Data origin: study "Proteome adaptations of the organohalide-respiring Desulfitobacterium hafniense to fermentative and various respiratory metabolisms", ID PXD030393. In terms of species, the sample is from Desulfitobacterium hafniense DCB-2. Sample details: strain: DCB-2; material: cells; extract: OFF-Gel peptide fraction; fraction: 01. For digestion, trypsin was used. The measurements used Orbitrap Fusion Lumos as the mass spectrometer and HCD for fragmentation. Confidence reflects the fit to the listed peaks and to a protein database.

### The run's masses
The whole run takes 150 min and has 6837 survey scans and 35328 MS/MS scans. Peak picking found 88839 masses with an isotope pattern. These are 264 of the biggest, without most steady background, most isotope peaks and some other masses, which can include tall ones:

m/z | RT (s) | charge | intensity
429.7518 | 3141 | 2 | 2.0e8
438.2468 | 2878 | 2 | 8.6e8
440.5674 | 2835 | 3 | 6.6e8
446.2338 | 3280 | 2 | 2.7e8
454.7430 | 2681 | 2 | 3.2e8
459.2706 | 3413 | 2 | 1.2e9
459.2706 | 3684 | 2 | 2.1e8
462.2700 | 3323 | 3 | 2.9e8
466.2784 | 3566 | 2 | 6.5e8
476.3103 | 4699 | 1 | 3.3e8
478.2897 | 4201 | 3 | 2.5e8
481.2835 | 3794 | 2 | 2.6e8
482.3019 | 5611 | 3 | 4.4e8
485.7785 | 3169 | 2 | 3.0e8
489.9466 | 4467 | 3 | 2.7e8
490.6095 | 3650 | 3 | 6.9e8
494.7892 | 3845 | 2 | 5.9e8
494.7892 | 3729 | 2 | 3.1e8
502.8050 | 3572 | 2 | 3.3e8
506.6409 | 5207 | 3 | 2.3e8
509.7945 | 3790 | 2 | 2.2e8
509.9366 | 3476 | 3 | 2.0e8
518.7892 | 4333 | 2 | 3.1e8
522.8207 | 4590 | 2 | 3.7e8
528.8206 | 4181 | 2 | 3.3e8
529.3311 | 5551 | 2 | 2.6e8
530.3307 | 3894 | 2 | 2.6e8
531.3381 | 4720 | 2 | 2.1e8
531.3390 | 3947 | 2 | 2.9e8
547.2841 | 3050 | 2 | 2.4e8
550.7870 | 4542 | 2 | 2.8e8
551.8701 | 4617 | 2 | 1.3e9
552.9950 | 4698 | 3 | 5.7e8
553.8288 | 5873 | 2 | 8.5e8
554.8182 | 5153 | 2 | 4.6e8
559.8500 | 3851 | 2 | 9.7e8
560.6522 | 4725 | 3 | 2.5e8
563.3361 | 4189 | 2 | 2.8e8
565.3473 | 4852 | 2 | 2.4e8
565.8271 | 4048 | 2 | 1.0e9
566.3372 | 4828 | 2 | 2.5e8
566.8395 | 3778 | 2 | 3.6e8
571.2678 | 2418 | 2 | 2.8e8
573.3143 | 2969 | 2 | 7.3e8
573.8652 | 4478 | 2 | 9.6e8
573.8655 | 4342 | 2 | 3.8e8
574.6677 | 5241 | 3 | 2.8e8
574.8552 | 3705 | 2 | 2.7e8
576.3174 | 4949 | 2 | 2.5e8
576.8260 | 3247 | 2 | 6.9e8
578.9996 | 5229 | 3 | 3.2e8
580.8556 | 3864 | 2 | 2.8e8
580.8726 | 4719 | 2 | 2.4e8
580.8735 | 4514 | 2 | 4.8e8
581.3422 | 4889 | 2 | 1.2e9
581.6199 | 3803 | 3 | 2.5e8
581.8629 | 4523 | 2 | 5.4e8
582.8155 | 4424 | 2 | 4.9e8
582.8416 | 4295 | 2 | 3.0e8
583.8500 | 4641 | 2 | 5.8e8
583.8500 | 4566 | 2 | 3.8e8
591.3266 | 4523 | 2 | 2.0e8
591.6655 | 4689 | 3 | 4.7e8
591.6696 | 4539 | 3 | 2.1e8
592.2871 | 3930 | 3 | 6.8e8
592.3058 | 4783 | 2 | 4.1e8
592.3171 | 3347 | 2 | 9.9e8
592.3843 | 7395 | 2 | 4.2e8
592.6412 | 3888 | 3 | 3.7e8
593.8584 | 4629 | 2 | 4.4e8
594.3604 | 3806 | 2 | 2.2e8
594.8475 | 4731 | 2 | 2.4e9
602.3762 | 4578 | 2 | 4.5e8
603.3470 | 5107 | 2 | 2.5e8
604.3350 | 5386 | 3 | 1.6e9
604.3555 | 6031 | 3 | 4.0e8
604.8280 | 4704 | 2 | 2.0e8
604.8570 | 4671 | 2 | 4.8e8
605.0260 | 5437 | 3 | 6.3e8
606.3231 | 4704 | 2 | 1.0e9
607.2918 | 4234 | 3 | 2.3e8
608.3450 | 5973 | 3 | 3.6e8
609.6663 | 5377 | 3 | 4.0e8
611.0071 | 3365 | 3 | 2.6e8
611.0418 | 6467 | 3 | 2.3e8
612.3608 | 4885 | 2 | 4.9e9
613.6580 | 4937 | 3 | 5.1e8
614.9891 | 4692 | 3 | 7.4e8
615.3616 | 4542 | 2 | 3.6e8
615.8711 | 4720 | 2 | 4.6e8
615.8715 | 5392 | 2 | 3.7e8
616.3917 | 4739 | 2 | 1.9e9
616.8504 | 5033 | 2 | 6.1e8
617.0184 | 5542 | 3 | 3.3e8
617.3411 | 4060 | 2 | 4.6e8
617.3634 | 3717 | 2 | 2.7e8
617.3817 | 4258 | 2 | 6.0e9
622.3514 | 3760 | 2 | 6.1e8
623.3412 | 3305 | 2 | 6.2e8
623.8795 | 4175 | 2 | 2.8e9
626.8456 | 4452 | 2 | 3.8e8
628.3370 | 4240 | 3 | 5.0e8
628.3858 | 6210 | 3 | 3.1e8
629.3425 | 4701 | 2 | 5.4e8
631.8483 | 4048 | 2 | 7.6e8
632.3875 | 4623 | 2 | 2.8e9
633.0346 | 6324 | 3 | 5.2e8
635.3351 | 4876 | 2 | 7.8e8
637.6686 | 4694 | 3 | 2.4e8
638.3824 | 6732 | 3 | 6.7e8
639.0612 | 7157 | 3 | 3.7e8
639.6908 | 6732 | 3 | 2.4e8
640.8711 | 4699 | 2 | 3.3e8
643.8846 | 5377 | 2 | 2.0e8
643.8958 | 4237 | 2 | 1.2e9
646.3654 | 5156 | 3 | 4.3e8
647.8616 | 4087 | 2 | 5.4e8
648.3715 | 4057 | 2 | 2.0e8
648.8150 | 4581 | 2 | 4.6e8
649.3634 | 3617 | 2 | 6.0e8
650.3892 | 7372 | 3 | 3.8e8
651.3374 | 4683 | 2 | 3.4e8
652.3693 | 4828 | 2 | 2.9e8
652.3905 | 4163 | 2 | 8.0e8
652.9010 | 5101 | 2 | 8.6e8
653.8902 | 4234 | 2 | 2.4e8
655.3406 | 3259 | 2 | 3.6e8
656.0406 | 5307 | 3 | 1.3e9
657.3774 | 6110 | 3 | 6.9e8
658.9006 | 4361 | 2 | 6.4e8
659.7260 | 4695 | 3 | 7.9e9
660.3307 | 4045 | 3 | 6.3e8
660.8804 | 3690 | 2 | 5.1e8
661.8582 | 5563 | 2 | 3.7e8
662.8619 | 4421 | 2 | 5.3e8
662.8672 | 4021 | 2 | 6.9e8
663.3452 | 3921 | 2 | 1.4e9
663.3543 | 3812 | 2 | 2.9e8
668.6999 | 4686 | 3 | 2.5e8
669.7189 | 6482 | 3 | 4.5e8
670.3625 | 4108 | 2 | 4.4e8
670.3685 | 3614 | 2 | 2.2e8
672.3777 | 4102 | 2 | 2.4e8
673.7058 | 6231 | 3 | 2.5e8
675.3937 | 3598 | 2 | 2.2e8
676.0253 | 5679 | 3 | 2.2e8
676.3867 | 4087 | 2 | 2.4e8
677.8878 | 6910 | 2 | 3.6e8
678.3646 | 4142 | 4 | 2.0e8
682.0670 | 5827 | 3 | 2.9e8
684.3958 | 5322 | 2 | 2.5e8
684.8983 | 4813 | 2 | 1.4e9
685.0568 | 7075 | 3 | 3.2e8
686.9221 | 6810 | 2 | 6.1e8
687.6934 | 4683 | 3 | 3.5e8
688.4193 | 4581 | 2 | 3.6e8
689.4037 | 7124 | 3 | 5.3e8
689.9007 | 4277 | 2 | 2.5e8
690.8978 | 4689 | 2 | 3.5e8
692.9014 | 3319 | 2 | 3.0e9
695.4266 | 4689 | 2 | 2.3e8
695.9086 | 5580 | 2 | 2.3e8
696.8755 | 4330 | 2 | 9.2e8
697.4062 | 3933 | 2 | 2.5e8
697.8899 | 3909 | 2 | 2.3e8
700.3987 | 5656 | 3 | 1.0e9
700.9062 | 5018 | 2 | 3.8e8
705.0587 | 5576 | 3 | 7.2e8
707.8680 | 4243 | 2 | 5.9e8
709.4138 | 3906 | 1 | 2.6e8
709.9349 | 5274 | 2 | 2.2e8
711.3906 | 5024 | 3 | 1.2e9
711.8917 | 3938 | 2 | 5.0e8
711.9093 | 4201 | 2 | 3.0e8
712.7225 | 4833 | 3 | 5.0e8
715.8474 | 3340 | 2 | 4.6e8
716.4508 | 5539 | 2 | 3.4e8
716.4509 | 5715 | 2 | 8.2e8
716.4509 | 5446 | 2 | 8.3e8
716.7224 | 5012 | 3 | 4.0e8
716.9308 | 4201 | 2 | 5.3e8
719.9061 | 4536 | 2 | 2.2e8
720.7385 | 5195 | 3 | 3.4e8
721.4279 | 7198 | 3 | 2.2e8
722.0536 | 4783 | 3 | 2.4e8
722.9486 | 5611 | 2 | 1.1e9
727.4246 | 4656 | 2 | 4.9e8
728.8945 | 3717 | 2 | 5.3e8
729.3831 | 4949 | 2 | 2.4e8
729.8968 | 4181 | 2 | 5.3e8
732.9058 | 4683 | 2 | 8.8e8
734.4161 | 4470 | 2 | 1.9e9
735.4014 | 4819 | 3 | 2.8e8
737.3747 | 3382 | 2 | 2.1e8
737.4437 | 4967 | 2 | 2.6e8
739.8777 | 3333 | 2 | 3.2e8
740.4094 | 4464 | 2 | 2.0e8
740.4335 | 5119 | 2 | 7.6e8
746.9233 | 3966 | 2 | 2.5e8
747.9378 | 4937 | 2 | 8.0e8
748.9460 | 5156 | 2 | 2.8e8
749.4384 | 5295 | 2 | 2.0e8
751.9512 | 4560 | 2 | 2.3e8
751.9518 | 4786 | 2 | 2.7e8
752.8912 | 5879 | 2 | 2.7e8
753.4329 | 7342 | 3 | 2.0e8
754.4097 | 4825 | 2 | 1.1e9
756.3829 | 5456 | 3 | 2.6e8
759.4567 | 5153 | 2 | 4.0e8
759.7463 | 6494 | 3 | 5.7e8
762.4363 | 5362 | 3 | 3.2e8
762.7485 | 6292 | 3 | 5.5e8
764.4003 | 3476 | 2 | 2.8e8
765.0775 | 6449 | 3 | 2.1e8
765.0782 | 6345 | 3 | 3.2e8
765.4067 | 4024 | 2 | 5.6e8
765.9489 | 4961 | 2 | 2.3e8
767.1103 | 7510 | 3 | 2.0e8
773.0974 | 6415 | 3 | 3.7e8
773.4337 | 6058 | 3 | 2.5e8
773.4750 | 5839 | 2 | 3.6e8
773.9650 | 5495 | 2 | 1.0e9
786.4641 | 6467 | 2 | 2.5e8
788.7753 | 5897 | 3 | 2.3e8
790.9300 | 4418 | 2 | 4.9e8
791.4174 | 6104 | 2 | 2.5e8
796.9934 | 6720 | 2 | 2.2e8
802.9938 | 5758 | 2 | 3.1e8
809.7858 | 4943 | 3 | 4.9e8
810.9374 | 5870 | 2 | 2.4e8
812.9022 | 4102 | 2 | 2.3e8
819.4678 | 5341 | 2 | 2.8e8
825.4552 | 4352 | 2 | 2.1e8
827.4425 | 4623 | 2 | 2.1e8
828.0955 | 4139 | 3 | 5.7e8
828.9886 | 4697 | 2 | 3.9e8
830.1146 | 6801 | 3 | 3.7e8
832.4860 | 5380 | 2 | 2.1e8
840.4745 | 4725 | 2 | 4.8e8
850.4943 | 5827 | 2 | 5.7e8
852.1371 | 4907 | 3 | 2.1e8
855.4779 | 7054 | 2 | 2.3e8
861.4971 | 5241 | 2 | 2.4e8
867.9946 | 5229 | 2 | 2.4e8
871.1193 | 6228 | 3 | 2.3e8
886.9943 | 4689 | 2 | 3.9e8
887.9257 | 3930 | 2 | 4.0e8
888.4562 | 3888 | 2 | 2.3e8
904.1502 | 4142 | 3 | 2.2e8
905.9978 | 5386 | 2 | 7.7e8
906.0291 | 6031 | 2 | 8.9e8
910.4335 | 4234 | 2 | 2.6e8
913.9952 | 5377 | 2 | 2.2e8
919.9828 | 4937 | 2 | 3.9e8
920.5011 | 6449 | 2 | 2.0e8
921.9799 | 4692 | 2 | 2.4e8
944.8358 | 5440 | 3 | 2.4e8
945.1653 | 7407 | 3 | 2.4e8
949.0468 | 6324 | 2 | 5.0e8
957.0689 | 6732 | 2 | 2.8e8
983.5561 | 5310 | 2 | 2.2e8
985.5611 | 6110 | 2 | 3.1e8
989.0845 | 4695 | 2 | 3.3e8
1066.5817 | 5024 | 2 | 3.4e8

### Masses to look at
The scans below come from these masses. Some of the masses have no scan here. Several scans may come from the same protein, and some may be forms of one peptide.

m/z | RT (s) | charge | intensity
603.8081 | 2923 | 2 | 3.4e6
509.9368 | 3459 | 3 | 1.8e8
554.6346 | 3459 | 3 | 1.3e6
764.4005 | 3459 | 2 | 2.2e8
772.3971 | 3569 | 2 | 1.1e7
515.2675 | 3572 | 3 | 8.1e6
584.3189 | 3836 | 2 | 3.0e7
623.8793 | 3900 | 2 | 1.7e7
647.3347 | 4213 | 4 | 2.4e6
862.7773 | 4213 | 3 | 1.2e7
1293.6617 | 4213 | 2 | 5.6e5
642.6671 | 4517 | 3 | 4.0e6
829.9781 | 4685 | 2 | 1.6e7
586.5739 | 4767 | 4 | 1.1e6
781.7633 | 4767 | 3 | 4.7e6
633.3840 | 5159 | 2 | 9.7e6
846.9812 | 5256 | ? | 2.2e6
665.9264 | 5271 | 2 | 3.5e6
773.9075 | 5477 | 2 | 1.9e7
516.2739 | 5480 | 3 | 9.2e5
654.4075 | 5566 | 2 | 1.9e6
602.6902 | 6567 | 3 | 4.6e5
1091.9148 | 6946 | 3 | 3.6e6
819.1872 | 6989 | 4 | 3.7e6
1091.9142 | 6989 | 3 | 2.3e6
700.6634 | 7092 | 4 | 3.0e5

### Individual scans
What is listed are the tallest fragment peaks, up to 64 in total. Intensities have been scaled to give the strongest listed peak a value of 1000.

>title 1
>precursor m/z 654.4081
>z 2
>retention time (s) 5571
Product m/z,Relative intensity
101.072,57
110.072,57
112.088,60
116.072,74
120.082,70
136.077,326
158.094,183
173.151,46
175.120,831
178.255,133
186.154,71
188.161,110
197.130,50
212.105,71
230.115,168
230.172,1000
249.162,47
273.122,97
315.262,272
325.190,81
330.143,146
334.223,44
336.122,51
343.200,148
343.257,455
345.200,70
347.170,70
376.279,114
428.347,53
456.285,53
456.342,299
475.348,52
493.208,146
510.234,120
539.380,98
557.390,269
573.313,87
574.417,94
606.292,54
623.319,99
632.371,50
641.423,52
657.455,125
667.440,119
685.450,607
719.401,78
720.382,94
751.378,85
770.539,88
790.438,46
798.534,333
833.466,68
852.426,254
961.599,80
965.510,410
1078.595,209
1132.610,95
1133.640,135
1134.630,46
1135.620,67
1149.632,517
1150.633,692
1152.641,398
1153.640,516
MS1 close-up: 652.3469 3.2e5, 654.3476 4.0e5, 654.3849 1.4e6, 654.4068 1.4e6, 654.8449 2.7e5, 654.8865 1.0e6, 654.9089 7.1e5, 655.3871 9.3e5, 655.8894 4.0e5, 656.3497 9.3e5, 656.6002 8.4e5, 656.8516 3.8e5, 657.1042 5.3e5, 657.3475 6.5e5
Top candidate: [TMT6plex]-DVEFIVK[TMT6plex]
P(correct): 0.90
Runners-up: -
From: HAD superfamily hydrolase-like protein (Dhaf_4177, B8FTU3)
Identified fragments: 376.279 y1, 475.348 y2, 345.200 b1, 573.313 b3, 720.382 b4, 833.466 b5, 120.082 imm. F, 230.172 whole tag
Probably mixed in: [TMT6plex]-LLTQLYGDR/2 at m/z 654.39, with 175.120 y1, 347.170 y3, 456.342 b2, 510.234 y4, 557.390 b3, 623.319 y5, 685.450 b4, 751.378 y6, 798.534 b5, 852.426 y7, 961.599 b6, 965.510 y8

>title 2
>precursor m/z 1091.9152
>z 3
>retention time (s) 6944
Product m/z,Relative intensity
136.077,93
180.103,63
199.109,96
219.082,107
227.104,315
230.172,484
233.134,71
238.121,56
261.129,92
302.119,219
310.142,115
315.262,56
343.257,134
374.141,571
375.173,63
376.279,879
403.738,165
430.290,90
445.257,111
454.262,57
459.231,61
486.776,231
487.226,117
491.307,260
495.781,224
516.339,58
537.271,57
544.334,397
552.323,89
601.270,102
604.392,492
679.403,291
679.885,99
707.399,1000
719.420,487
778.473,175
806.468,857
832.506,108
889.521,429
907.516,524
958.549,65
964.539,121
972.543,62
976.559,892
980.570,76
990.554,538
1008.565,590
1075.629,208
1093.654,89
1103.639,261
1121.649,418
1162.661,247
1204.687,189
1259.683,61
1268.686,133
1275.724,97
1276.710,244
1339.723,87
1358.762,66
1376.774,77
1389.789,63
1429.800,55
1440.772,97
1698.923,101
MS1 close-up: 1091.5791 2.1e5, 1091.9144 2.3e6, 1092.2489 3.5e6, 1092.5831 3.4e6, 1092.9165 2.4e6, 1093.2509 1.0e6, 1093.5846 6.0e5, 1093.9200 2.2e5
Top candidate: [TMT6plex]-LSNYVTTLM[Oxidation]ATAPEM[Oxidation]LNSVSGIDLDK[TMT6plex]
P(correct): 0.99
Runners-up: -
From: Band 7 protein (Dhaf_3314, B8G2I2)
Identified fragments: 376.279 y1, 491.307 y2, 604.392 y3, 719.420 y4, 832.506 y5, 889.521 y6, 976.559 y7, 1075.629 y8, 1162.661 y9, 1276.710 y10, 1389.789 y11, 343.257 b1, 430.290 b2, 544.334 b3, 707.399 b4, 806.468 b5, 907.516 b6, 1008.565 b7, 1121.649 b8, 1268.686 b9, 1339.723 b10, 1440.772 b11, 958.549 y7-H2O, 1259.683 y10-NH3, 1698.923 y14-CH4SO, 990.554 b7-H2O, 1103.639 b8-H2O, 1204.687 b9-CH4SO, 1275.724 b10-CH4SO, 1376.774 b11-CH4SO, 315.262 a1, 516.339 a3, 679.403 a4, 778.473 a5, 980.570 a7, 1093.654 a8, 199.109 PE-CO internal, 219.082 M[Oxidation]A internal, 227.104 PE internal, 233.134 LM[Oxidation]-CO internal, 261.129 LM[Oxidation] internal, 374.141 PEM[Oxidation] internal, 375.173 M[Oxidation]LN internal, 487.226 PEM[Oxidation]L internal, 601.270 PEM[Oxidation]LN internal, 136.077 imm. Y, 230.172 whole tag

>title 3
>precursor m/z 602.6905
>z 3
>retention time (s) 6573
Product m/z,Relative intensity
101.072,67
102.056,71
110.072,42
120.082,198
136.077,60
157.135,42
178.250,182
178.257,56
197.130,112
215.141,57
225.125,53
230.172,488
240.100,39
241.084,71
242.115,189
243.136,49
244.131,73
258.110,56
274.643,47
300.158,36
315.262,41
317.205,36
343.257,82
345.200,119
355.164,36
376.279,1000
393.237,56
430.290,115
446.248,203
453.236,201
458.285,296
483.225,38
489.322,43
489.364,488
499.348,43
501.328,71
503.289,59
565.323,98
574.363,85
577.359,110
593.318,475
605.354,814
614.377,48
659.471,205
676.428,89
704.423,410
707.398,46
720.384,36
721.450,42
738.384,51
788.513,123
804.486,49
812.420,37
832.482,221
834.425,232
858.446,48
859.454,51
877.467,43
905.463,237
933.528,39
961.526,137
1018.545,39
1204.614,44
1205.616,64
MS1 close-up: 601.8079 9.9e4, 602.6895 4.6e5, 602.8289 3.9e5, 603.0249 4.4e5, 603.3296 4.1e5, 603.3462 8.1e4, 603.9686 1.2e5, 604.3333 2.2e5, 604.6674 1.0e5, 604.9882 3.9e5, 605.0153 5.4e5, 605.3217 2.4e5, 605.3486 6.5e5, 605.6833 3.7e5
Top candidate: unidentified

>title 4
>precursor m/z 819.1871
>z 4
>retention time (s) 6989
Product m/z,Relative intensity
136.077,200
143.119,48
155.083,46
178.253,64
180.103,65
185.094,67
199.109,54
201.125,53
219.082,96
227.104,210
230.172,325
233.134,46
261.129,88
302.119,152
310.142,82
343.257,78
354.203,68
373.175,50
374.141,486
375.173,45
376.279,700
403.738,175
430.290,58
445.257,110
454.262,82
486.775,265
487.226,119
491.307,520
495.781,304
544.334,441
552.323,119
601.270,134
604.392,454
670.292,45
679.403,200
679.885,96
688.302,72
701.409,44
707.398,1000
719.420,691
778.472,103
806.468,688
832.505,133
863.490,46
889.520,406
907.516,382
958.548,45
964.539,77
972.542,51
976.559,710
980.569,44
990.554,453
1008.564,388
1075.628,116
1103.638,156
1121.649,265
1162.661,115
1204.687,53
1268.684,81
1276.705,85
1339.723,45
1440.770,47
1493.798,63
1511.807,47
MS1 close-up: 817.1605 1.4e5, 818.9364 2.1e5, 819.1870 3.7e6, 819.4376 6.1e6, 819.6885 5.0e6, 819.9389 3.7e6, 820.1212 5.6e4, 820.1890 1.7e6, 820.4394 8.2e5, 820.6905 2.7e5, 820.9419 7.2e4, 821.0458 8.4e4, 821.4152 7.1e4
The same neutral mass as scan 2, in a different charge state. Shared peaks include scan 2's y3, y4, y5, y6, y7, y8, y9 and y10.
Top candidate: [TMT6plex]-LSNYVTTLM[Oxidation]ATAPEM[Oxidation]LNSVSGIDLDK[TMT6plex]
P(correct): 0.99
Runners-up: -
From: Band 7 protein (Dhaf_3314, B8G2I2)
Identified fragments: 376.279 y1, 491.307 y2, 604.392 y3, 719.420 y4, 832.505 y5, 889.520 y6, 976.559 y7, 1075.628 y8, 1162.661 y9, 1276.705 y10, 343.257 b1, 430.290 b2, 544.334 b3, 707.398 b4, 806.468 b5, 907.516 b6, 1008.564 b7, 1121.649 b8, 1268.684 b9, 1339.723 b10, 1440.770 b11, 1511.807 b12, 701.409 y4-H2O, 958.548 y7-H2O, 990.554 b7-H2O, 1103.638 b8-H2O, 1204.687 b9-CH4SO, 1493.798 b12-H2O, 679.403 a4, 778.472 a5, 980.569 a7, 199.109 PE-CO internal, 201.125 VT internal, 219.082 M[Oxidation]A internal, 227.104 PE internal, 233.134 LM[Oxidation]-CO internal, 261.129 LM[Oxidation] internal, 373.175 SGID internal, 374.141 PEM[Oxidation] internal, 375.173 M[Oxidation]LN internal, 487.226 PEM[Oxidation]L internal, 601.270 PEM[Oxidation]LN internal, 688.302 PEM[Oxidation]LNS internal, 136.077 imm. Y, 230.172 whole tag

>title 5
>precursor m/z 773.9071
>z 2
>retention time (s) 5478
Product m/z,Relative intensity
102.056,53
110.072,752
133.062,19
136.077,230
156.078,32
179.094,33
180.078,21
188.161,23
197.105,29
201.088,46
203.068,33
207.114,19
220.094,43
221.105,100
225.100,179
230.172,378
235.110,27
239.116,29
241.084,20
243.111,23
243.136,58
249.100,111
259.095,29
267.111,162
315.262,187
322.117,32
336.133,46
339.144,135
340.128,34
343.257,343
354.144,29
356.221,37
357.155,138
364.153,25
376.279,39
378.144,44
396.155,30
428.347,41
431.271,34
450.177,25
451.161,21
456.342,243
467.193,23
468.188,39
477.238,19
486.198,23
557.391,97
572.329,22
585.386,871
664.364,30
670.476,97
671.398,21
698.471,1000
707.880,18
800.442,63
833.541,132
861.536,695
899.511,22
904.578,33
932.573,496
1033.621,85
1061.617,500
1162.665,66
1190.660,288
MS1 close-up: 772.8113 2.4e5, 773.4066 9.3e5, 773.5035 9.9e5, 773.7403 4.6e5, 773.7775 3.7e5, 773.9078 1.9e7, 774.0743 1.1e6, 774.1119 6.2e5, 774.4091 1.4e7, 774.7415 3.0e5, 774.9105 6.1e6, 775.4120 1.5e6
Top candidate: [TMT6plex]-IIELYAEEHSN
P(correct): 0.99
Runners-up: -
From: Peptidase T (pepT, B8G1J0)
Identified fragments: 133.062 y1, 220.094 y2, 357.155 y3, 486.198 y4, 343.257 b1, 456.342 b2, 585.386 b3, 698.471 b4, 861.536 b5, 932.573 b6, 1061.617 b7, 1190.660 b8, 664.364 b9²⁺, 707.880 b10²⁺, 203.068 y2-NH3, 339.144 y3-H2O, 340.128 y3-NH3, 468.188 y4-H2O, 315.262 a1, 428.347 a2, 557.391 a3, 670.476 a4, 833.541 a5, 904.578 a6, 1033.621 a7, 1162.665 a8, 197.105 HS-CO internal, 201.088 AE internal, 207.114 YA-CO internal, 225.100 HS internal, 235.110 YA internal, 239.116 EH-CO internal, 241.084 EE-H2O internal, 243.136 IE internal, 249.100 EH-H2O internal, 259.095 EE internal, 267.111 EH internal, 336.133 EHS-H2O internal, 354.144 EHS internal, 356.221 IEL internal, 364.153 YAE internal, 378.144 EEH-H2O internal, 396.155 EEH internal, 467.193 AEEH internal, 477.238 ELYA internal, 102.056 imm. E, 110.072 imm. H, 136.077 imm. Y, 230.172 whole tag

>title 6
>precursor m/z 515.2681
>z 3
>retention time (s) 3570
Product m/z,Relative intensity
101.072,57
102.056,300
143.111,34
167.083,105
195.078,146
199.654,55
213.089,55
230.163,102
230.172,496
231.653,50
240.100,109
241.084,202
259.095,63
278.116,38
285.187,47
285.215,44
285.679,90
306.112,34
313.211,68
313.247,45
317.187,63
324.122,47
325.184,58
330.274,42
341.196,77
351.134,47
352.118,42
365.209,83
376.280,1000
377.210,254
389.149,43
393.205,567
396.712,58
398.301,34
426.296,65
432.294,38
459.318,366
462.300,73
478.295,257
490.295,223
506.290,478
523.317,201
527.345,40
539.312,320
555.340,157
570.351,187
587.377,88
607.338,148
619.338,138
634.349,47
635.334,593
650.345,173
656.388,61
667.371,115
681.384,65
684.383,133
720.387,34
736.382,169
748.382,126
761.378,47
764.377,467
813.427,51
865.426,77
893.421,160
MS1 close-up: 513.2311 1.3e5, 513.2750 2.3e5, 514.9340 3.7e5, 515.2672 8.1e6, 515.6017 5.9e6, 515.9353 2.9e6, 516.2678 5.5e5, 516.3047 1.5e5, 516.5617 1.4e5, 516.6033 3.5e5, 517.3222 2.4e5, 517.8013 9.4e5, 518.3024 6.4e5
Top candidate: [TMT6plex]-M[Oxidation]IEEEQM[Dioxidation]K[TMT6plex]
P(correct): 0.90
Runners-up: -
From: Large ribosomal subunit protein bL19 (rplS, B8FRL1)
Identified fragments: 376.280 y1, 539.312 y2, 667.371 y3, 377.210 b1, 490.295 b2, 619.338 b3, 748.382 b4, 650.345 y3-NH3, 426.296 b2-CH4SO, 555.340 b3-CH4SO, 684.383 b4-CH4SO, 813.427 b5-CH4SO, 462.300 a2, 720.387 a4, 101.072 imm. Q, 102.056 imm. E, 230.172 whole tag

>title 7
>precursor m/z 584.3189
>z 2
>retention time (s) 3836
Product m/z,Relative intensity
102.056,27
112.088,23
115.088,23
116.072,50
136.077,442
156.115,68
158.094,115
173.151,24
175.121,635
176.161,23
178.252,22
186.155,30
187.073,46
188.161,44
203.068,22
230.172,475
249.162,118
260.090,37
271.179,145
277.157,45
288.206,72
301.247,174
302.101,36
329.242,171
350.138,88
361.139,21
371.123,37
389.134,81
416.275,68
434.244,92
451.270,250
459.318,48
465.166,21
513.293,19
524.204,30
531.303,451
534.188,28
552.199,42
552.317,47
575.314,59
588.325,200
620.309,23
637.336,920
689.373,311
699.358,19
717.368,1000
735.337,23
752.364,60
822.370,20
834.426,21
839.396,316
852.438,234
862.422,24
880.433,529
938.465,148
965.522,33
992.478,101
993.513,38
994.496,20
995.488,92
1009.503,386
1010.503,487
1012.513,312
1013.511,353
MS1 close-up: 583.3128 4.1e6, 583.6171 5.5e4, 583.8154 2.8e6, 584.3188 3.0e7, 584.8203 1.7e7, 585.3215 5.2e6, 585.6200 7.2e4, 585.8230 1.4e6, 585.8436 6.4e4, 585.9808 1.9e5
Top candidate: [TMT6plex]-VSDGEYIR
P(correct): 0.99
Runners-up: -
From: Polyprenyl synthetase (Dhaf_3364, B8G2N2)
Identified fragments: 175.121 y1, 288.206 y2, 451.270 y3, 637.336 y5, 752.364 y6, 839.396 y7, 329.242 b1, 416.275 b2, 531.303 b3, 588.325 b4, 717.368 b5, 880.433 b6, 993.513 b7, 158.094 y1-NH3, 271.179 y2-NH3, 434.244 y3-NH3, 620.309 y5-NH3, 735.337 y6-NH3, 822.370 y7-NH3, 513.293 b3-H2O, 699.358 b5-H2O, 862.422 b6-H2O, 301.247 a1, 689.373 a5, 852.438 a6, 965.522 a7, 575.314 precursor-H2O²⁺, 187.073 GE internal, 203.068 SD internal, 249.162 YI-CO internal, 260.090 SDG internal, 277.157 YI internal, 302.101 DGE internal, 350.138 GEY internal, 389.134 SDGE internal, 465.166 DGEY internal, 102.056 imm. E, 112.088 imm. R-NH3, 136.077 imm. Y, 230.172 whole tag

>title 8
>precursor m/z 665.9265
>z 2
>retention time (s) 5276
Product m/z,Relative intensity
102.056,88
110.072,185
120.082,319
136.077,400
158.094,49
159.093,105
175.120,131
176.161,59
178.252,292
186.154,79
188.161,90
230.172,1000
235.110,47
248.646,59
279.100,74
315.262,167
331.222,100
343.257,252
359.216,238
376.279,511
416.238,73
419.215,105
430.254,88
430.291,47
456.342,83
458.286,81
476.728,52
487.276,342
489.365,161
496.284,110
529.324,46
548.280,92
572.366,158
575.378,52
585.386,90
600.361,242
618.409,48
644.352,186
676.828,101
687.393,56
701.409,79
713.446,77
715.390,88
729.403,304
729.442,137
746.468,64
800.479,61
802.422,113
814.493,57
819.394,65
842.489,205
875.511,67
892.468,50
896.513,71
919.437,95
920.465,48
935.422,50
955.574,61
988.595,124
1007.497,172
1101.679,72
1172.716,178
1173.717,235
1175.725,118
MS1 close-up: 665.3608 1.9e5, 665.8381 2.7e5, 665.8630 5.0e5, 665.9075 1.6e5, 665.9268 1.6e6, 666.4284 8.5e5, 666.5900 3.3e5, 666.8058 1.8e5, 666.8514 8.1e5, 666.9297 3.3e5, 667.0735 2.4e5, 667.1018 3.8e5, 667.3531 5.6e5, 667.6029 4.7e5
Top candidate: [TMT6plex]-LLEQELK[TMT6plex]
P(correct): 0.99
Runners-up: -
From: Peptidase T (pepT, B8G1J0)
Identified fragments: 376.279 y1, 489.365 y2, 618.409 y3, 746.468 y4, 875.511 y5, 988.595 y6, 343.257 b1, 456.342 b2, 585.386 b3, 713.446 b4, 842.489 b5, 955.574 b6, 729.442 y4-NH3, 315.262 a1, 814.493 a5, 102.056 imm. E, 230.172 whole tag

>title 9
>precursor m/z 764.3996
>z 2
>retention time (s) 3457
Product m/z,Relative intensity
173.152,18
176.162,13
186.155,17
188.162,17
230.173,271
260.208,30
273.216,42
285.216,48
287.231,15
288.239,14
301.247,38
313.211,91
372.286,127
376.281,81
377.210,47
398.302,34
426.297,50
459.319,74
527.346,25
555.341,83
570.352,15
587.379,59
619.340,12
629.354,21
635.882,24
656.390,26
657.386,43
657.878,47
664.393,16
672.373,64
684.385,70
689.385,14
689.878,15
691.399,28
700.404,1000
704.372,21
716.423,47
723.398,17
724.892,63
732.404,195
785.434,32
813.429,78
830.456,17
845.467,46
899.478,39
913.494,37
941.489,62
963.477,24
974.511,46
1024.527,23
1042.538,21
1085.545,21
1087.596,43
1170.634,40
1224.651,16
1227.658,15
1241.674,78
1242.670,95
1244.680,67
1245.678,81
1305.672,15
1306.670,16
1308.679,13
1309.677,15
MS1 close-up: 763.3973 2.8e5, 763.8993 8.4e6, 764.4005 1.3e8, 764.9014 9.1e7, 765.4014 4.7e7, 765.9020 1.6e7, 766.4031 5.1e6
Against scan 6, the neutral mass is about 16.00 Da lighter. The peaks in common include that scan's b1, b3 and y1.
Top candidate: [TMT6plex]-M[Oxidation]IEEEQM[Oxidation]K[TMT6plex]
P(correct): 0.90
Runners-up: -
From: Large ribosomal subunit protein bL19 (rplS, B8FRL1)
Identified fragments: 376.281 y1, 377.210 b1, 619.340 b3

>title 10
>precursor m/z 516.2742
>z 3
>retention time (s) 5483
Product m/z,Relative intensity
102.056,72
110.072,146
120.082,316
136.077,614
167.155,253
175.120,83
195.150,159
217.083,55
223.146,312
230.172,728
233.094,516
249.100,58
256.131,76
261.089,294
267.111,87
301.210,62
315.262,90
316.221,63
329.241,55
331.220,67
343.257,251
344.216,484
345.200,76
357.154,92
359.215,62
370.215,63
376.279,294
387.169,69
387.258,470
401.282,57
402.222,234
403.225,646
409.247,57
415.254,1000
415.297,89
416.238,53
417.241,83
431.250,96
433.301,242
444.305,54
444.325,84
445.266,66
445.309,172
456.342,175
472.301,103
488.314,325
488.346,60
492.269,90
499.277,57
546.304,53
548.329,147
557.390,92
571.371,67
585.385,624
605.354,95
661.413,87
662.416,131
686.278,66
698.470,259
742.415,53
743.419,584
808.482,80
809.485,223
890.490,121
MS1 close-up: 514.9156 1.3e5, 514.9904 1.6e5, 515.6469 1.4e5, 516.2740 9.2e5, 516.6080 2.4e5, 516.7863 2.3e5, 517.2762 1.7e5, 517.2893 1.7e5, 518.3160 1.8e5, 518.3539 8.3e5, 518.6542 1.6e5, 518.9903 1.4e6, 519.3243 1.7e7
Same neutral mass as scan 5, at another charge and at about the same time. Recurring here: scan 5's b1, b2, b3, b4 and y3.
Top candidate: [TMT6plex]-IIELYAEEHSN
P(correct): 0.98
Runners-up: -
From: Peptidase T (pepT, B8G1J0)
Identified fragments: 357.154 y3, 686.278 y6, 343.257 b1, 456.342 b2, 585.385 b3, 698.470 b4, 315.262 a1, 557.390 a3, 102.056 imm. E, 110.072 imm. H, 136.077 imm. Y, 230.172 whole tag

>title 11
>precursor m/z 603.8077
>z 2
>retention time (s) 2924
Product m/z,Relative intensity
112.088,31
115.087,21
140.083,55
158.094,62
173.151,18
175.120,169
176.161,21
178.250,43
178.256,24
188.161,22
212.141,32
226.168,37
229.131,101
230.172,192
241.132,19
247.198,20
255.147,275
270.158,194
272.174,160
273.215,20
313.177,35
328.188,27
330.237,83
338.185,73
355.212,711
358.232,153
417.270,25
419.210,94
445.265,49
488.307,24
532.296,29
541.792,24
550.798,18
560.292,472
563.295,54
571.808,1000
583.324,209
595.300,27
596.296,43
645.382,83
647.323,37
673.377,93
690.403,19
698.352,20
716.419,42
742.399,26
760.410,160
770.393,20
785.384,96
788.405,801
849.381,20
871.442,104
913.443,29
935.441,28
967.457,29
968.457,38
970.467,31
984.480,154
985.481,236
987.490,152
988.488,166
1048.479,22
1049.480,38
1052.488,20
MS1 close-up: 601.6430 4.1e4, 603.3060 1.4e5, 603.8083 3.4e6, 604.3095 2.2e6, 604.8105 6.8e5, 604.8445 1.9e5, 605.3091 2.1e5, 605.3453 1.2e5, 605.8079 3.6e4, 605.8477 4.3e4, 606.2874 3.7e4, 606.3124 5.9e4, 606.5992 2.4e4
Top candidate: [TMT6plex]-QSDIDM[Oxidation]PR
P(correct): 0.99
Runners-up: -
From: HAD superfamily hydrolase-like protein (Dhaf_4177, B8FTU3)
Identified fragments: 175.120 y1, 272.174 y2, 419.210 y3, 647.323 y5, 849.381 y7, 358.232 b1, 445.265 b2, 560.292 b3, 673.377 b4, 788.405 b5, 935.441 b6, 158.094 y1-NH3, 255.147 y2-NH3, 355.212 y3-CH4SO, 583.324 y5-CH4SO, 698.352 y6-CH4SO, 785.384 y7-CH4SO, 770.393 b5-H2O, 871.442 b6-CH4SO, 330.237 a1, 417.270 a2, 532.296 a3, 645.382 a4, 760.410 a5, 571.808 precursor-CH4SO²⁺, 595.300 precursor-NH3²⁺, 112.088 imm. R-NH3, 230.172 whole tag

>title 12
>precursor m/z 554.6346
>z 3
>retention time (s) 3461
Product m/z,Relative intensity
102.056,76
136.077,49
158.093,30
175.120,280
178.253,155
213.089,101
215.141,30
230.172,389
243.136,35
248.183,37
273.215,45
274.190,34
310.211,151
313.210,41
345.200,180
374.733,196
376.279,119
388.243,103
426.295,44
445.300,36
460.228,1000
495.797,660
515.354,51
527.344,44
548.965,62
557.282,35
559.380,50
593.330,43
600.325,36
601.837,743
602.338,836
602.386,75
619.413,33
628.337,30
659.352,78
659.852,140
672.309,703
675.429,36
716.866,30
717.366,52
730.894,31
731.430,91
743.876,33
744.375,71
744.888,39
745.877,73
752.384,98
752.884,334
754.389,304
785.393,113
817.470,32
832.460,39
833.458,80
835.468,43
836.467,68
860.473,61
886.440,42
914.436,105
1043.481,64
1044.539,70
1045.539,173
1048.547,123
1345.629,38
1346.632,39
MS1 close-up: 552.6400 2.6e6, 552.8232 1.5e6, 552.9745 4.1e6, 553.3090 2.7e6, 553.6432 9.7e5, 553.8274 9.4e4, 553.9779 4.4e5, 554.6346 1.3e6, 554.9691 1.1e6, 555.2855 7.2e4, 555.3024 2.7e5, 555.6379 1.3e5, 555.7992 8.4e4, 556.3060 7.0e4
Top candidate: [TMT6plex]-DDPDLEESK[TMT6plex]R
P(correct): 0.99
Runners-up: -
From: Polyprenyl synthetase (Dhaf_3364, B8G2N2)
Identified fragments: 175.120 y1, 619.413 y3, 310.211 y3²⁺, 374.733 y4²⁺, 495.797 y6²⁺, 601.837 y8²⁺, 659.352 y9²⁺, 345.200 b1, 460.228 b2, 557.282 b3, 672.309 b4, 785.393 b5, 914.436 b6, 1043.481 b7, 158.093 y1-NH3, 515.354 y2-NH3, 602.386 y3-NH3, 731.430 y4-NH3, 860.473 y5-NH3, 593.330 y8-NH3²⁺, 886.440 a6, 213.089 DP internal, 215.141 LE-CO internal, 243.136 LE internal, 445.300 SK[TMT6plex] internal, 102.056 imm. E, 230.172 whole tag, 602.338 y8²⁺ M+1

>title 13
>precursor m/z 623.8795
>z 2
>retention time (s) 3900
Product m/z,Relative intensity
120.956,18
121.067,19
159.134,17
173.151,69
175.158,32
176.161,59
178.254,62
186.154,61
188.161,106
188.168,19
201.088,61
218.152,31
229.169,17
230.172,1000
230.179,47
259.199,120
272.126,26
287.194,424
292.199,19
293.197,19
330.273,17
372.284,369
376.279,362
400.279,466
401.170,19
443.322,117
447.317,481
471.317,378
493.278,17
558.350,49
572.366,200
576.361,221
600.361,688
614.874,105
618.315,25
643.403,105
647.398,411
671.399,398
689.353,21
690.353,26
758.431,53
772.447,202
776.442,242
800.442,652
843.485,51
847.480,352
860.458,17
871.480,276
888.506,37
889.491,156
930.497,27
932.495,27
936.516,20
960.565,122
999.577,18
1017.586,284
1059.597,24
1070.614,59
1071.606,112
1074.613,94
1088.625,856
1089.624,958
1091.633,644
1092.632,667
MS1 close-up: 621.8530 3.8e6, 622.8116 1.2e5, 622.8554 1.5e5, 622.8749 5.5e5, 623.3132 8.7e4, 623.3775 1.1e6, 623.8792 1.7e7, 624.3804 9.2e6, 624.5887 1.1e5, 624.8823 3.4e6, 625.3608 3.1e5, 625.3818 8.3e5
Top candidate: [TMT6plex]-GLAEAEAK[TMT6plex]
P(correct): 0.99
Runners-up: -
From: Band 7 protein (Dhaf_3314, B8G2I2)
Identified fragments: 376.279 y1, 447.317 y2, 576.361 y3, 647.398 y4, 776.442 y5, 847.480 y6, 960.565 y7, 287.194 b1, 400.279 b2, 471.317 b3, 600.361 b4, 671.399 b5, 800.442 b6, 871.480 b7, 558.350 y3-H2O, 758.431 y5-H2O, 259.199 a1, 372.284 a2, 443.322 a3, 572.366 a4, 643.403 a5, 772.447 a6, 843.485 a7, 614.874 precursor-H2O²⁺, 201.088 AE internal, 272.126 AEA internal, 401.170 AEAE internal, 230.172 whole tag

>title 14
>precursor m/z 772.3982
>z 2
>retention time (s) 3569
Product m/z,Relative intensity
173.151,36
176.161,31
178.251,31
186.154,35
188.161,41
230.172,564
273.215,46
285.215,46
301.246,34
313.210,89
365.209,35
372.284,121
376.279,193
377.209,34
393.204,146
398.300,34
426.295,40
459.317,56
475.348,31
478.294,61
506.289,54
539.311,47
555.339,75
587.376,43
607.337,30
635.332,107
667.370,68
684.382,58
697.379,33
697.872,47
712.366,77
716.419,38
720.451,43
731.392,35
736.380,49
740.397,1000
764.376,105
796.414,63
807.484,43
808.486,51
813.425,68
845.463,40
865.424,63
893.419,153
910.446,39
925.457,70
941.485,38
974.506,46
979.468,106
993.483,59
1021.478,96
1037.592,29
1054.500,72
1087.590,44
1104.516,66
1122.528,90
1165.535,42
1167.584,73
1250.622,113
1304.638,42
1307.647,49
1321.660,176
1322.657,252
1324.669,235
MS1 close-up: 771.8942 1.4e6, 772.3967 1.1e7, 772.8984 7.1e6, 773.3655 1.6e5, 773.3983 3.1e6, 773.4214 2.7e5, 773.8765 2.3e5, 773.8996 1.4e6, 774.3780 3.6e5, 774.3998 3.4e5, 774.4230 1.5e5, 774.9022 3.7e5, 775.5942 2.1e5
Top candidate: [TMT6plex]-M[Oxidation]IEEEQM[Dioxidation]K[TMT6plex]
P(correct): 0.40
Runners-up: other (confidence 0.60)
From: Large ribosomal subunit protein bL19 (rplS, B8FRL1), if the peptide is right
Identified fragments: 376.279 y1, 539.311 y2, 667.370 y3, 796.414 y4, 925.457 y5, 1054.500 y6, 1167.584 y7, 377.209 b1, 426.295 b2-CH4SO, 555.339 b3-CH4SO, 684.382 b4-CH4SO, 813.425 b5-CH4SO, 941.485 b6-CH4SO, 1104.516 b7-CH4SO, 740.397 precursor-CH4SO²⁺, 230.172 whole tag

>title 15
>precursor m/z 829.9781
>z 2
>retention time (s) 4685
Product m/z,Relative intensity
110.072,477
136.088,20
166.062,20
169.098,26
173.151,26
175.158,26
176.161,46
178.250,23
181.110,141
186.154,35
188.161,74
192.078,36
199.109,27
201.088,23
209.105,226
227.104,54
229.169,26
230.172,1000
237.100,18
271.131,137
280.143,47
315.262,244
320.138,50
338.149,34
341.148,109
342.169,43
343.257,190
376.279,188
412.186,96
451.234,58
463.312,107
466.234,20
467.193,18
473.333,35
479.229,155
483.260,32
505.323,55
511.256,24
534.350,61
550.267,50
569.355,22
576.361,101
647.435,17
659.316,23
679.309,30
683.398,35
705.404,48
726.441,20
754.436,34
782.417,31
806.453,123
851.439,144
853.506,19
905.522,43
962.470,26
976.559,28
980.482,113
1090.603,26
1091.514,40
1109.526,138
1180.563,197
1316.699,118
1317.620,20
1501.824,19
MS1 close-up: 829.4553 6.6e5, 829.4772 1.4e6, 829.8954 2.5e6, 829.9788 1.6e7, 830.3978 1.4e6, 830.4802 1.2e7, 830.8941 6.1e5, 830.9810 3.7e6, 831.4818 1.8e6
Top candidate: [TMT6plex]-IPENAVTEAEK[TMT6plex]
P(correct): 0.99
Runners-up: -
From: Threonylcarbamoyladenosine tRNA methylthiotransferase MtaB (Dhaf_4295, B8FUN0)
Identified fragments: 376.279 y1, 505.323 y2, 576.361 y3, 705.404 y4, 806.453 y5, 905.522 y6, 976.559 y7, 1090.603 y8, 1316.699 y10, 343.257 b1, 569.355 b3, 683.398 b4, 754.436 b5, 853.506 b6, 315.262 a1, 726.441 a5, 341.148 PEN internal, 412.186 PENA internal, 511.256 PENAV internal, 230.172 whole tag

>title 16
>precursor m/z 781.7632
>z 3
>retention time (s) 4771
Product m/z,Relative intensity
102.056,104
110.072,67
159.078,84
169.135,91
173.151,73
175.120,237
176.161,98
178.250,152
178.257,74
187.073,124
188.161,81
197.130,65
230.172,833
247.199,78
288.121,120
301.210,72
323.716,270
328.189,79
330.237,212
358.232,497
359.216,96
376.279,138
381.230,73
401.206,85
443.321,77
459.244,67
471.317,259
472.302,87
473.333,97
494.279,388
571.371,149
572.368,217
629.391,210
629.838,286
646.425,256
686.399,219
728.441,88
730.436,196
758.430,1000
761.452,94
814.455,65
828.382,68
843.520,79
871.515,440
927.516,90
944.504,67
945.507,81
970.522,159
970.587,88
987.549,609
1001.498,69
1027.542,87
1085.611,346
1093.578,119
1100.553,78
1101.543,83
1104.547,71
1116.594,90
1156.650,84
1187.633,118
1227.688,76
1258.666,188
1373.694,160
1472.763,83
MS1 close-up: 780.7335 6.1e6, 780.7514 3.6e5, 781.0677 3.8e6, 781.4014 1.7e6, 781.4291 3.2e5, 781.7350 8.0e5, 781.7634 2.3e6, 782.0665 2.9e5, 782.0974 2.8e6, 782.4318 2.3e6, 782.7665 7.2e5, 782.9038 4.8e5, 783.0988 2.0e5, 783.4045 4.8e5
Top candidate: [TMT6plex]-QLTGEIVDAAEPEDK[TMT6plex]NR
P(correct): 0.99
Runners-up: -
From: Band 7 protein (Dhaf_3314, B8G2I2)
Identified fragments: 175.120 y1, 646.425 y3, 323.716 y3²⁺, 761.452 y4, 381.230 y4²⁺, 987.549 y6, 494.279 y6²⁺, 1116.594 y7, 1187.633 y8, 1258.666 y9, 629.838 y9²⁺, 1373.694 y10, 1472.763 y11, 358.232 b1, 471.317 b2, 572.368 b3, 629.391 b4, 758.430 b5, 871.515 b6, 970.587 b7, 1085.611 b8, 1156.650 b9, 1227.688 b10, 970.522 y6-NH3, 330.237 a1, 443.321 a2, 730.436 a5, 843.520 a6, 159.078 TG internal, 187.073 GE internal, 288.121 TGE internal, 328.189 IVD internal, 401.206 LTGE internal, 102.056 imm. E, 230.172 whole tag

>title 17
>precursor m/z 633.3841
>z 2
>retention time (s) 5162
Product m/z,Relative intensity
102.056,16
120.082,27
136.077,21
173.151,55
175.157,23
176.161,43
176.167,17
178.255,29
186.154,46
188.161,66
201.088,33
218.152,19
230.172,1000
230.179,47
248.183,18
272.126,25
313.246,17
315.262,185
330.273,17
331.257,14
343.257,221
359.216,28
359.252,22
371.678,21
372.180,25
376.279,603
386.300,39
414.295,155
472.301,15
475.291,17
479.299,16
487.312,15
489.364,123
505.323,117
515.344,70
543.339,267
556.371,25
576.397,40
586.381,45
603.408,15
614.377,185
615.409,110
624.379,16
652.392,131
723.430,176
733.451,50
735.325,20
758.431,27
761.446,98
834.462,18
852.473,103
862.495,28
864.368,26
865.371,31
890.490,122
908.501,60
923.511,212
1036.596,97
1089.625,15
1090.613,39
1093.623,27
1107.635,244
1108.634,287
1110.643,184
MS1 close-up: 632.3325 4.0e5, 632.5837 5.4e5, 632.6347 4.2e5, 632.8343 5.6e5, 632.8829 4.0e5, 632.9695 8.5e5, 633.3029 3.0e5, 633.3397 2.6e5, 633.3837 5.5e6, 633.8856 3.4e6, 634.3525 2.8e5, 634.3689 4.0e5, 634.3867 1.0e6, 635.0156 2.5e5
Top candidate: [TMT6plex]-LAEAFEK[TMT6plex]
P(correct): 0.99
Runners-up: -
From: Band 7 protein (Dhaf_3314, B8G2I2)
Identified fragments: 376.279 y1, 505.323 y2, 652.392 y3, 723.430 y4, 852.473 y5, 923.511 y6, 343.257 b1, 414.295 b2, 543.339 b3, 614.377 b4, 761.446 b5, 890.490 b6, 359.252 y1-NH3, 487.312 y2-H2O, 834.462 y5-H2O, 315.262 a1, 386.300 a2, 515.344 a3, 586.381 a4, 733.451 a5, 862.495 a6, 624.379 precursor-H2O²⁺, 201.088 AE internal, 272.126 AEA internal, 102.056 imm. E, 120.082 imm. F, 230.172 whole tag

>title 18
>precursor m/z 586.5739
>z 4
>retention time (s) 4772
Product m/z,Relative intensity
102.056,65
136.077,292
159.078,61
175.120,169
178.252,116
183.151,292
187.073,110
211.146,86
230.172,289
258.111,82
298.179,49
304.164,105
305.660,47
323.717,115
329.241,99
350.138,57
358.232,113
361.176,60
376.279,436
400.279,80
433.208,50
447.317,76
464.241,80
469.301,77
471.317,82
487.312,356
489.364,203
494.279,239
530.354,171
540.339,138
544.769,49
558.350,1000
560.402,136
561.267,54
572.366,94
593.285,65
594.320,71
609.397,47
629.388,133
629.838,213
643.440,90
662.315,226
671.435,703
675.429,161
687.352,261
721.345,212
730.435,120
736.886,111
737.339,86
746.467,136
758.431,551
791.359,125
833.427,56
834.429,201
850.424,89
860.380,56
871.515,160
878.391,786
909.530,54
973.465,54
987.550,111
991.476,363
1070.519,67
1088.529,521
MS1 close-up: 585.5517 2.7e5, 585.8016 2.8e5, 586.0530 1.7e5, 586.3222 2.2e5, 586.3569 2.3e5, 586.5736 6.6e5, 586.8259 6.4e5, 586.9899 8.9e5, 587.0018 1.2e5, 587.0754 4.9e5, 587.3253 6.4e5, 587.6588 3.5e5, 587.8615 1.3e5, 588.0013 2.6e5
The same neutral mass as scan 16, at another charge and at about the same time. Recurring here: that scan's b4, b5, b6, y1, y3²⁺, y6, y6²⁺ and y9²⁺.
Top candidate: [TMT6plex]-QLTGEIVDAAEPEDK[TMT6plex]NR
P(correct): 0.99
Runners-up: -
From: Band 7 protein (Dhaf_3314, B8G2I2)
Identified fragments: 175.120 y1, 323.717 y3²⁺, 987.550 y6, 494.279 y6²⁺, 594.320 y8²⁺, 629.838 y9²⁺, 687.352 y10²⁺, 736.886 y11²⁺, 358.232 b1, 471.317 b2, 572.366 b3, 629.388 b4, 758.431 b5, 871.515 b6, 730.435 a5, 258.111 DAA internal, 102.056 imm. E, 230.172 whole tag

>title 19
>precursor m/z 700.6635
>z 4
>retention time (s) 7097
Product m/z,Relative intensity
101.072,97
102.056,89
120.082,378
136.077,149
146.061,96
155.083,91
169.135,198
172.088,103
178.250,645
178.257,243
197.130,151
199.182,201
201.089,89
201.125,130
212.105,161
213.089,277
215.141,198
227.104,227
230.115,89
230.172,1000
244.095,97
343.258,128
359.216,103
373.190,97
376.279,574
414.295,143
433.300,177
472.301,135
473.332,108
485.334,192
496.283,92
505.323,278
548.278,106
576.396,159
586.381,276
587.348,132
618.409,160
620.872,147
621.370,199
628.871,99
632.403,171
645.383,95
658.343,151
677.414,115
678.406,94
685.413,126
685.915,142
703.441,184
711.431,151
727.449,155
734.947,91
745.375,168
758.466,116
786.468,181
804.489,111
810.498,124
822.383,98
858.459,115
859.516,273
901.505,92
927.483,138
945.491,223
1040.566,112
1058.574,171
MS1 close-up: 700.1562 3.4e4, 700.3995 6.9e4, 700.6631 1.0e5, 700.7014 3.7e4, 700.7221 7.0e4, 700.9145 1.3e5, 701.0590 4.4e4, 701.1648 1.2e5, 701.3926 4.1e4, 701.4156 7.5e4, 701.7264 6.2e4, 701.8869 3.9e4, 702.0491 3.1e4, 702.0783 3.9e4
Top candidate: no peptide assigned

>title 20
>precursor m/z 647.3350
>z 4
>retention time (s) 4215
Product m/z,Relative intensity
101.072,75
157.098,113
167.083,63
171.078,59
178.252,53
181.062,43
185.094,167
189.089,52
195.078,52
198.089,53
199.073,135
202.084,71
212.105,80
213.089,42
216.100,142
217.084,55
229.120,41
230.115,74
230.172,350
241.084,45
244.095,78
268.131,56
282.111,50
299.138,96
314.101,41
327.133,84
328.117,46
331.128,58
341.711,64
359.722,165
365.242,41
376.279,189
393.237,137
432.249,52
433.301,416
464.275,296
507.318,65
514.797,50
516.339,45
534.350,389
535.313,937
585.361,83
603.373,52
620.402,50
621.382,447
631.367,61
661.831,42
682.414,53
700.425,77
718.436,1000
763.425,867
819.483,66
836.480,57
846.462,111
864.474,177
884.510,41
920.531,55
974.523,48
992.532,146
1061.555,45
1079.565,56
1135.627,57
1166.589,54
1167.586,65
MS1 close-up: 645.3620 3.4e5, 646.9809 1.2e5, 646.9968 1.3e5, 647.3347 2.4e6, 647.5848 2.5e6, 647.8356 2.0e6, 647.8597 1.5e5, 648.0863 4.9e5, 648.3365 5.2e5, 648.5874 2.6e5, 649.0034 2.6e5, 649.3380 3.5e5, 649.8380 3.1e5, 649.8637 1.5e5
Top candidate: [TMT6plex]-YAAIDTQSNEESQTTPSTGK[TMT6plex]
P(correct): 0.99
Runners-up: -
From: Peptidase T (pepT, B8G1J0)
Identified fragments: 376.279 y1, 433.301 y2, 534.350 y3, 621.382 y4, 718.436 y5, 359.722 y5²⁺, 819.483 y6, 920.531 y7, 1135.627 y9, 393.237 b1, 464.275 b2, 535.313 b3, 763.425 b5, 864.474 b6, 992.532 b7, 1079.565 b8, 516.339 y3-H2O, 603.373 y4-H2O, 700.425 y5-H2O, 846.462 b6-H2O, 974.523 b7-H2O, 1061.555 b8-H2O, 365.242 a1, 507.318 a3, 836.480 a6, 157.098 PS-CO internal, 167.083 PS-H2O internal, 171.078 ST-H2O internal, 185.094 PS internal, 189.089 ST internal, 198.089 QS-H2O internal, 199.073 DT-H2O internal, 202.084 SN internal, 212.105 TQ-H2O internal, 216.100 QS internal, 217.084 DT internal, 229.120 ID internal, 230.115 TQ internal, 244.095 NE internal, 331.128 SNE internal, 101.072 imm. Q, 230.172 whole tag

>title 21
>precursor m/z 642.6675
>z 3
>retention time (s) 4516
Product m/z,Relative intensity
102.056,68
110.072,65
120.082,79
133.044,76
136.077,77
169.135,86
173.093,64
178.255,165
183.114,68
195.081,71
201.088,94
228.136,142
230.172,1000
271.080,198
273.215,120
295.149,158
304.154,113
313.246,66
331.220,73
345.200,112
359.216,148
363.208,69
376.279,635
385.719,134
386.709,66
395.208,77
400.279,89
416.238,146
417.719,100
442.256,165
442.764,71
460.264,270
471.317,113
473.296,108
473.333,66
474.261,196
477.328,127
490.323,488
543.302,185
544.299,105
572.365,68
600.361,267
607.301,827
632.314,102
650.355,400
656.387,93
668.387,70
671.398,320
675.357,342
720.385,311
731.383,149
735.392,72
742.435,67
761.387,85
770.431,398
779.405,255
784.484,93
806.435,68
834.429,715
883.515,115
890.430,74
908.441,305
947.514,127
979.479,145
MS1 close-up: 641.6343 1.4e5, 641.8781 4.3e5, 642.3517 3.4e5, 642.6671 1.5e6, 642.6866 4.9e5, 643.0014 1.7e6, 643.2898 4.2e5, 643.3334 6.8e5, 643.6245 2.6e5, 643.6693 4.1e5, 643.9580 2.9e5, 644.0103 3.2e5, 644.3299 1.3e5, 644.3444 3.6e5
Top candidate: [TMT6plex]-ETM[Oxidation]LNLAEEC[Carbamidomethyl]NK[TMT6plex]
P(correct): 0.99
Runners-up: -
From: Peptidase T (pepT, B8G1J0)
Identified fragments: 376.279 y1, 490.323 y2, 650.355 y3, 779.405 y4, 908.441 y5, 979.479 y6, 359.216 b1, 460.264 b2, 607.301 b3, 720.385 b4, 834.429 b5, 947.514 b6, 473.296 y2-NH3, 761.387 y4-H2O, 890.430 y5-H2O, 442.256 b2-H2O, 543.302 b3-CH4SO, 656.387 b4-CH4SO, 770.431 b5-CH4SO, 883.515 b6-CH4SO, 331.220 a1, 806.435 a5, 173.093 AE-CO internal, 201.088 AE internal, 228.136 LN internal, 102.056 imm. E, 133.044 imm. C(cam), 230.172 whole tag

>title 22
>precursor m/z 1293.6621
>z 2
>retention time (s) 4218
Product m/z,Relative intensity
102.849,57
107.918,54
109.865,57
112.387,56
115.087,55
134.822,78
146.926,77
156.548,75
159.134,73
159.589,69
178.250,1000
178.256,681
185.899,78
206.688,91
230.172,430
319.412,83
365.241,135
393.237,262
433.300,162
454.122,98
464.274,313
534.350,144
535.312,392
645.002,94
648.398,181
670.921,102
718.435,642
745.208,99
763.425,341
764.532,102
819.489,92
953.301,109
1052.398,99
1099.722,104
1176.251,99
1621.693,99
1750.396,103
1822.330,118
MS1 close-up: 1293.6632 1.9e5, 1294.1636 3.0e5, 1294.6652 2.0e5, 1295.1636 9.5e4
The same neutral mass as scan 20, in a different charge state and at about the same time. Recurring here: scan 20's b1, b2, b3, b5, y2, y3, y5 and y6.
Top candidate: [TMT6plex]-YAAIDTQSNEESQTTPSTGK[TMT6plex]
P(correct): 0.90
Runners-up: -
From: Peptidase T (pepT, B8G1J0)
Identified fragments: 433.300 y2, 534.350 y3, 718.435 y5, 819.489 y6, 393.237 b1, 464.274 b2, 535.312 b3, 648.398 b4, 763.425 b5, 365.241 a1, 230.172 whole tag

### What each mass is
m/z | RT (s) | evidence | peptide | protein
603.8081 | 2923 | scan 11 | [TMT6plex]-QSDIDM[Oxidation]PR | HAD superfamily hydrolase-like protein (B8FTU3)
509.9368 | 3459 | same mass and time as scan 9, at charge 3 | [TMT6plex]-M[Oxidation]IEEEQM[Oxidation]K[TMT6plex] | rplS
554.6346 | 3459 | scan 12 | [TMT6plex]-DDPDLEESK[TMT6plex]R | Polyprenyl synthetase (B8G2N2)
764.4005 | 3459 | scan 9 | [TMT6plex]-M[Oxidation]IEEEQM[Oxidation]K[TMT6plex] | rplS
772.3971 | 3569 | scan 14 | [TMT6plex]-M[Oxidation]IEEEQM[Dioxidation]K[TMT6plex] (only a guess) | rplS, if the peptide is right
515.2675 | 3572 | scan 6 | [TMT6plex]-M[Oxidation]IEEEQM[Dioxidation]K[TMT6plex] | rplS
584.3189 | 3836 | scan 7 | [TMT6plex]-VSDGEYIR | Polyprenyl synthetase (B8G2N2)
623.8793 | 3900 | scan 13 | [TMT6plex]-GLAEAEAK[TMT6plex] | Band 7 protein (B8G2I2)
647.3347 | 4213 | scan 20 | [TMT6plex]-YAAIDTQSNEESQTTPSTGK[TMT6plex] | pepT
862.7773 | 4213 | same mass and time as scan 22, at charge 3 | [TMT6plex]-YAAIDTQSNEESQTTPSTGK[TMT6plex] | pepT
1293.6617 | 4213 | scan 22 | [TMT6plex]-YAAIDTQSNEESQTTPSTGK[TMT6plex] | pepT
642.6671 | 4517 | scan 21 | [TMT6plex]-ETM[Oxidation]LNLAEEC[Carbamidomethyl]NK[TMT6plex] | pepT
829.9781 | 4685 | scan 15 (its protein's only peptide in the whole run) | [TMT6plex]-IPENAVTEAEK[TMT6plex] | Threonylcarbamoyladenosine tRNA methylthiotransferase MtaB (B8FUN0) (rests on one peptide)
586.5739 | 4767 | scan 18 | [TMT6plex]-QLTGEIVDAAEPEDK[TMT6plex]NR | Band 7 protein (B8G2I2)
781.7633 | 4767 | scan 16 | [TMT6plex]-QLTGEIVDAAEPEDK[TMT6plex]NR | Band 7 protein (B8G2I2)
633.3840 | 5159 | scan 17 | [TMT6plex]-LAEAFEK[TMT6plex] | Band 7 protein (B8G2I2)
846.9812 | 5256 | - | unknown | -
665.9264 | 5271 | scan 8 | [TMT6plex]-LLEQELK[TMT6plex] | pepT
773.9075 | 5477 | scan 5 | [TMT6plex]-IIELYAEEHSN | pepT
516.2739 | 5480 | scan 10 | [TMT6plex]-IIELYAEEHSN | pepT
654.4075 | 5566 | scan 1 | [TMT6plex]-DVEFIVK[TMT6plex] | HAD superfamily hydrolase-like protein (B8FTU3)
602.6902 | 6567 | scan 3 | unknown | -
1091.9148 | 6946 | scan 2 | [TMT6plex]-LSNYVTTLM[Oxidation]ATAPEM[Oxidation]LNSVSGIDLDK[TMT6plex] | Band 7 protein (B8G2I2)
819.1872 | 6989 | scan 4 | [TMT6plex]-LSNYVTTLM[Oxidation]ATAPEM[Oxidation]LNSVSGIDLDK[TMT6plex] | Band 7 protein (B8G2I2)
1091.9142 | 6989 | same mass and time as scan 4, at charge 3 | [TMT6plex]-LSNYVTTLM[Oxidation]ATAPEM[Oxidation]LNSVSGIDLDK[TMT6plex] | Band 7 protein (B8G2I2)
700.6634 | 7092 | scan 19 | unknown | -

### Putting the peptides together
- Scans 1 and 11: 2 peptides of HAD superfamily hydrolase-like protein (Dhaf_4177, B8FTU3). These scans cover residues 315-322 and 464-470 of its 719 residues.
- Scans 2, 4, 13, 16, 17 and 18: 4 peptides of Band 7 protein (Dhaf_3314, B8G2I2). These scans cover residues 387-394, 397-403, 448-473 and 477-493 of its 495 residues.
- Scans 5, 8, 10, 20, 21 and 22: 4 peptides of Peptidase T (pepT, B8G1J0). These scans cover residues 11-30, 37-43, 293-304 and 400-410 of its 410 residues.
- Scans 7 and 12: 2 peptides of Polyprenyl synthetase (Dhaf_3364, B8G2N2). These scans cover residues 86-95 and 147-154 of its 251 residues.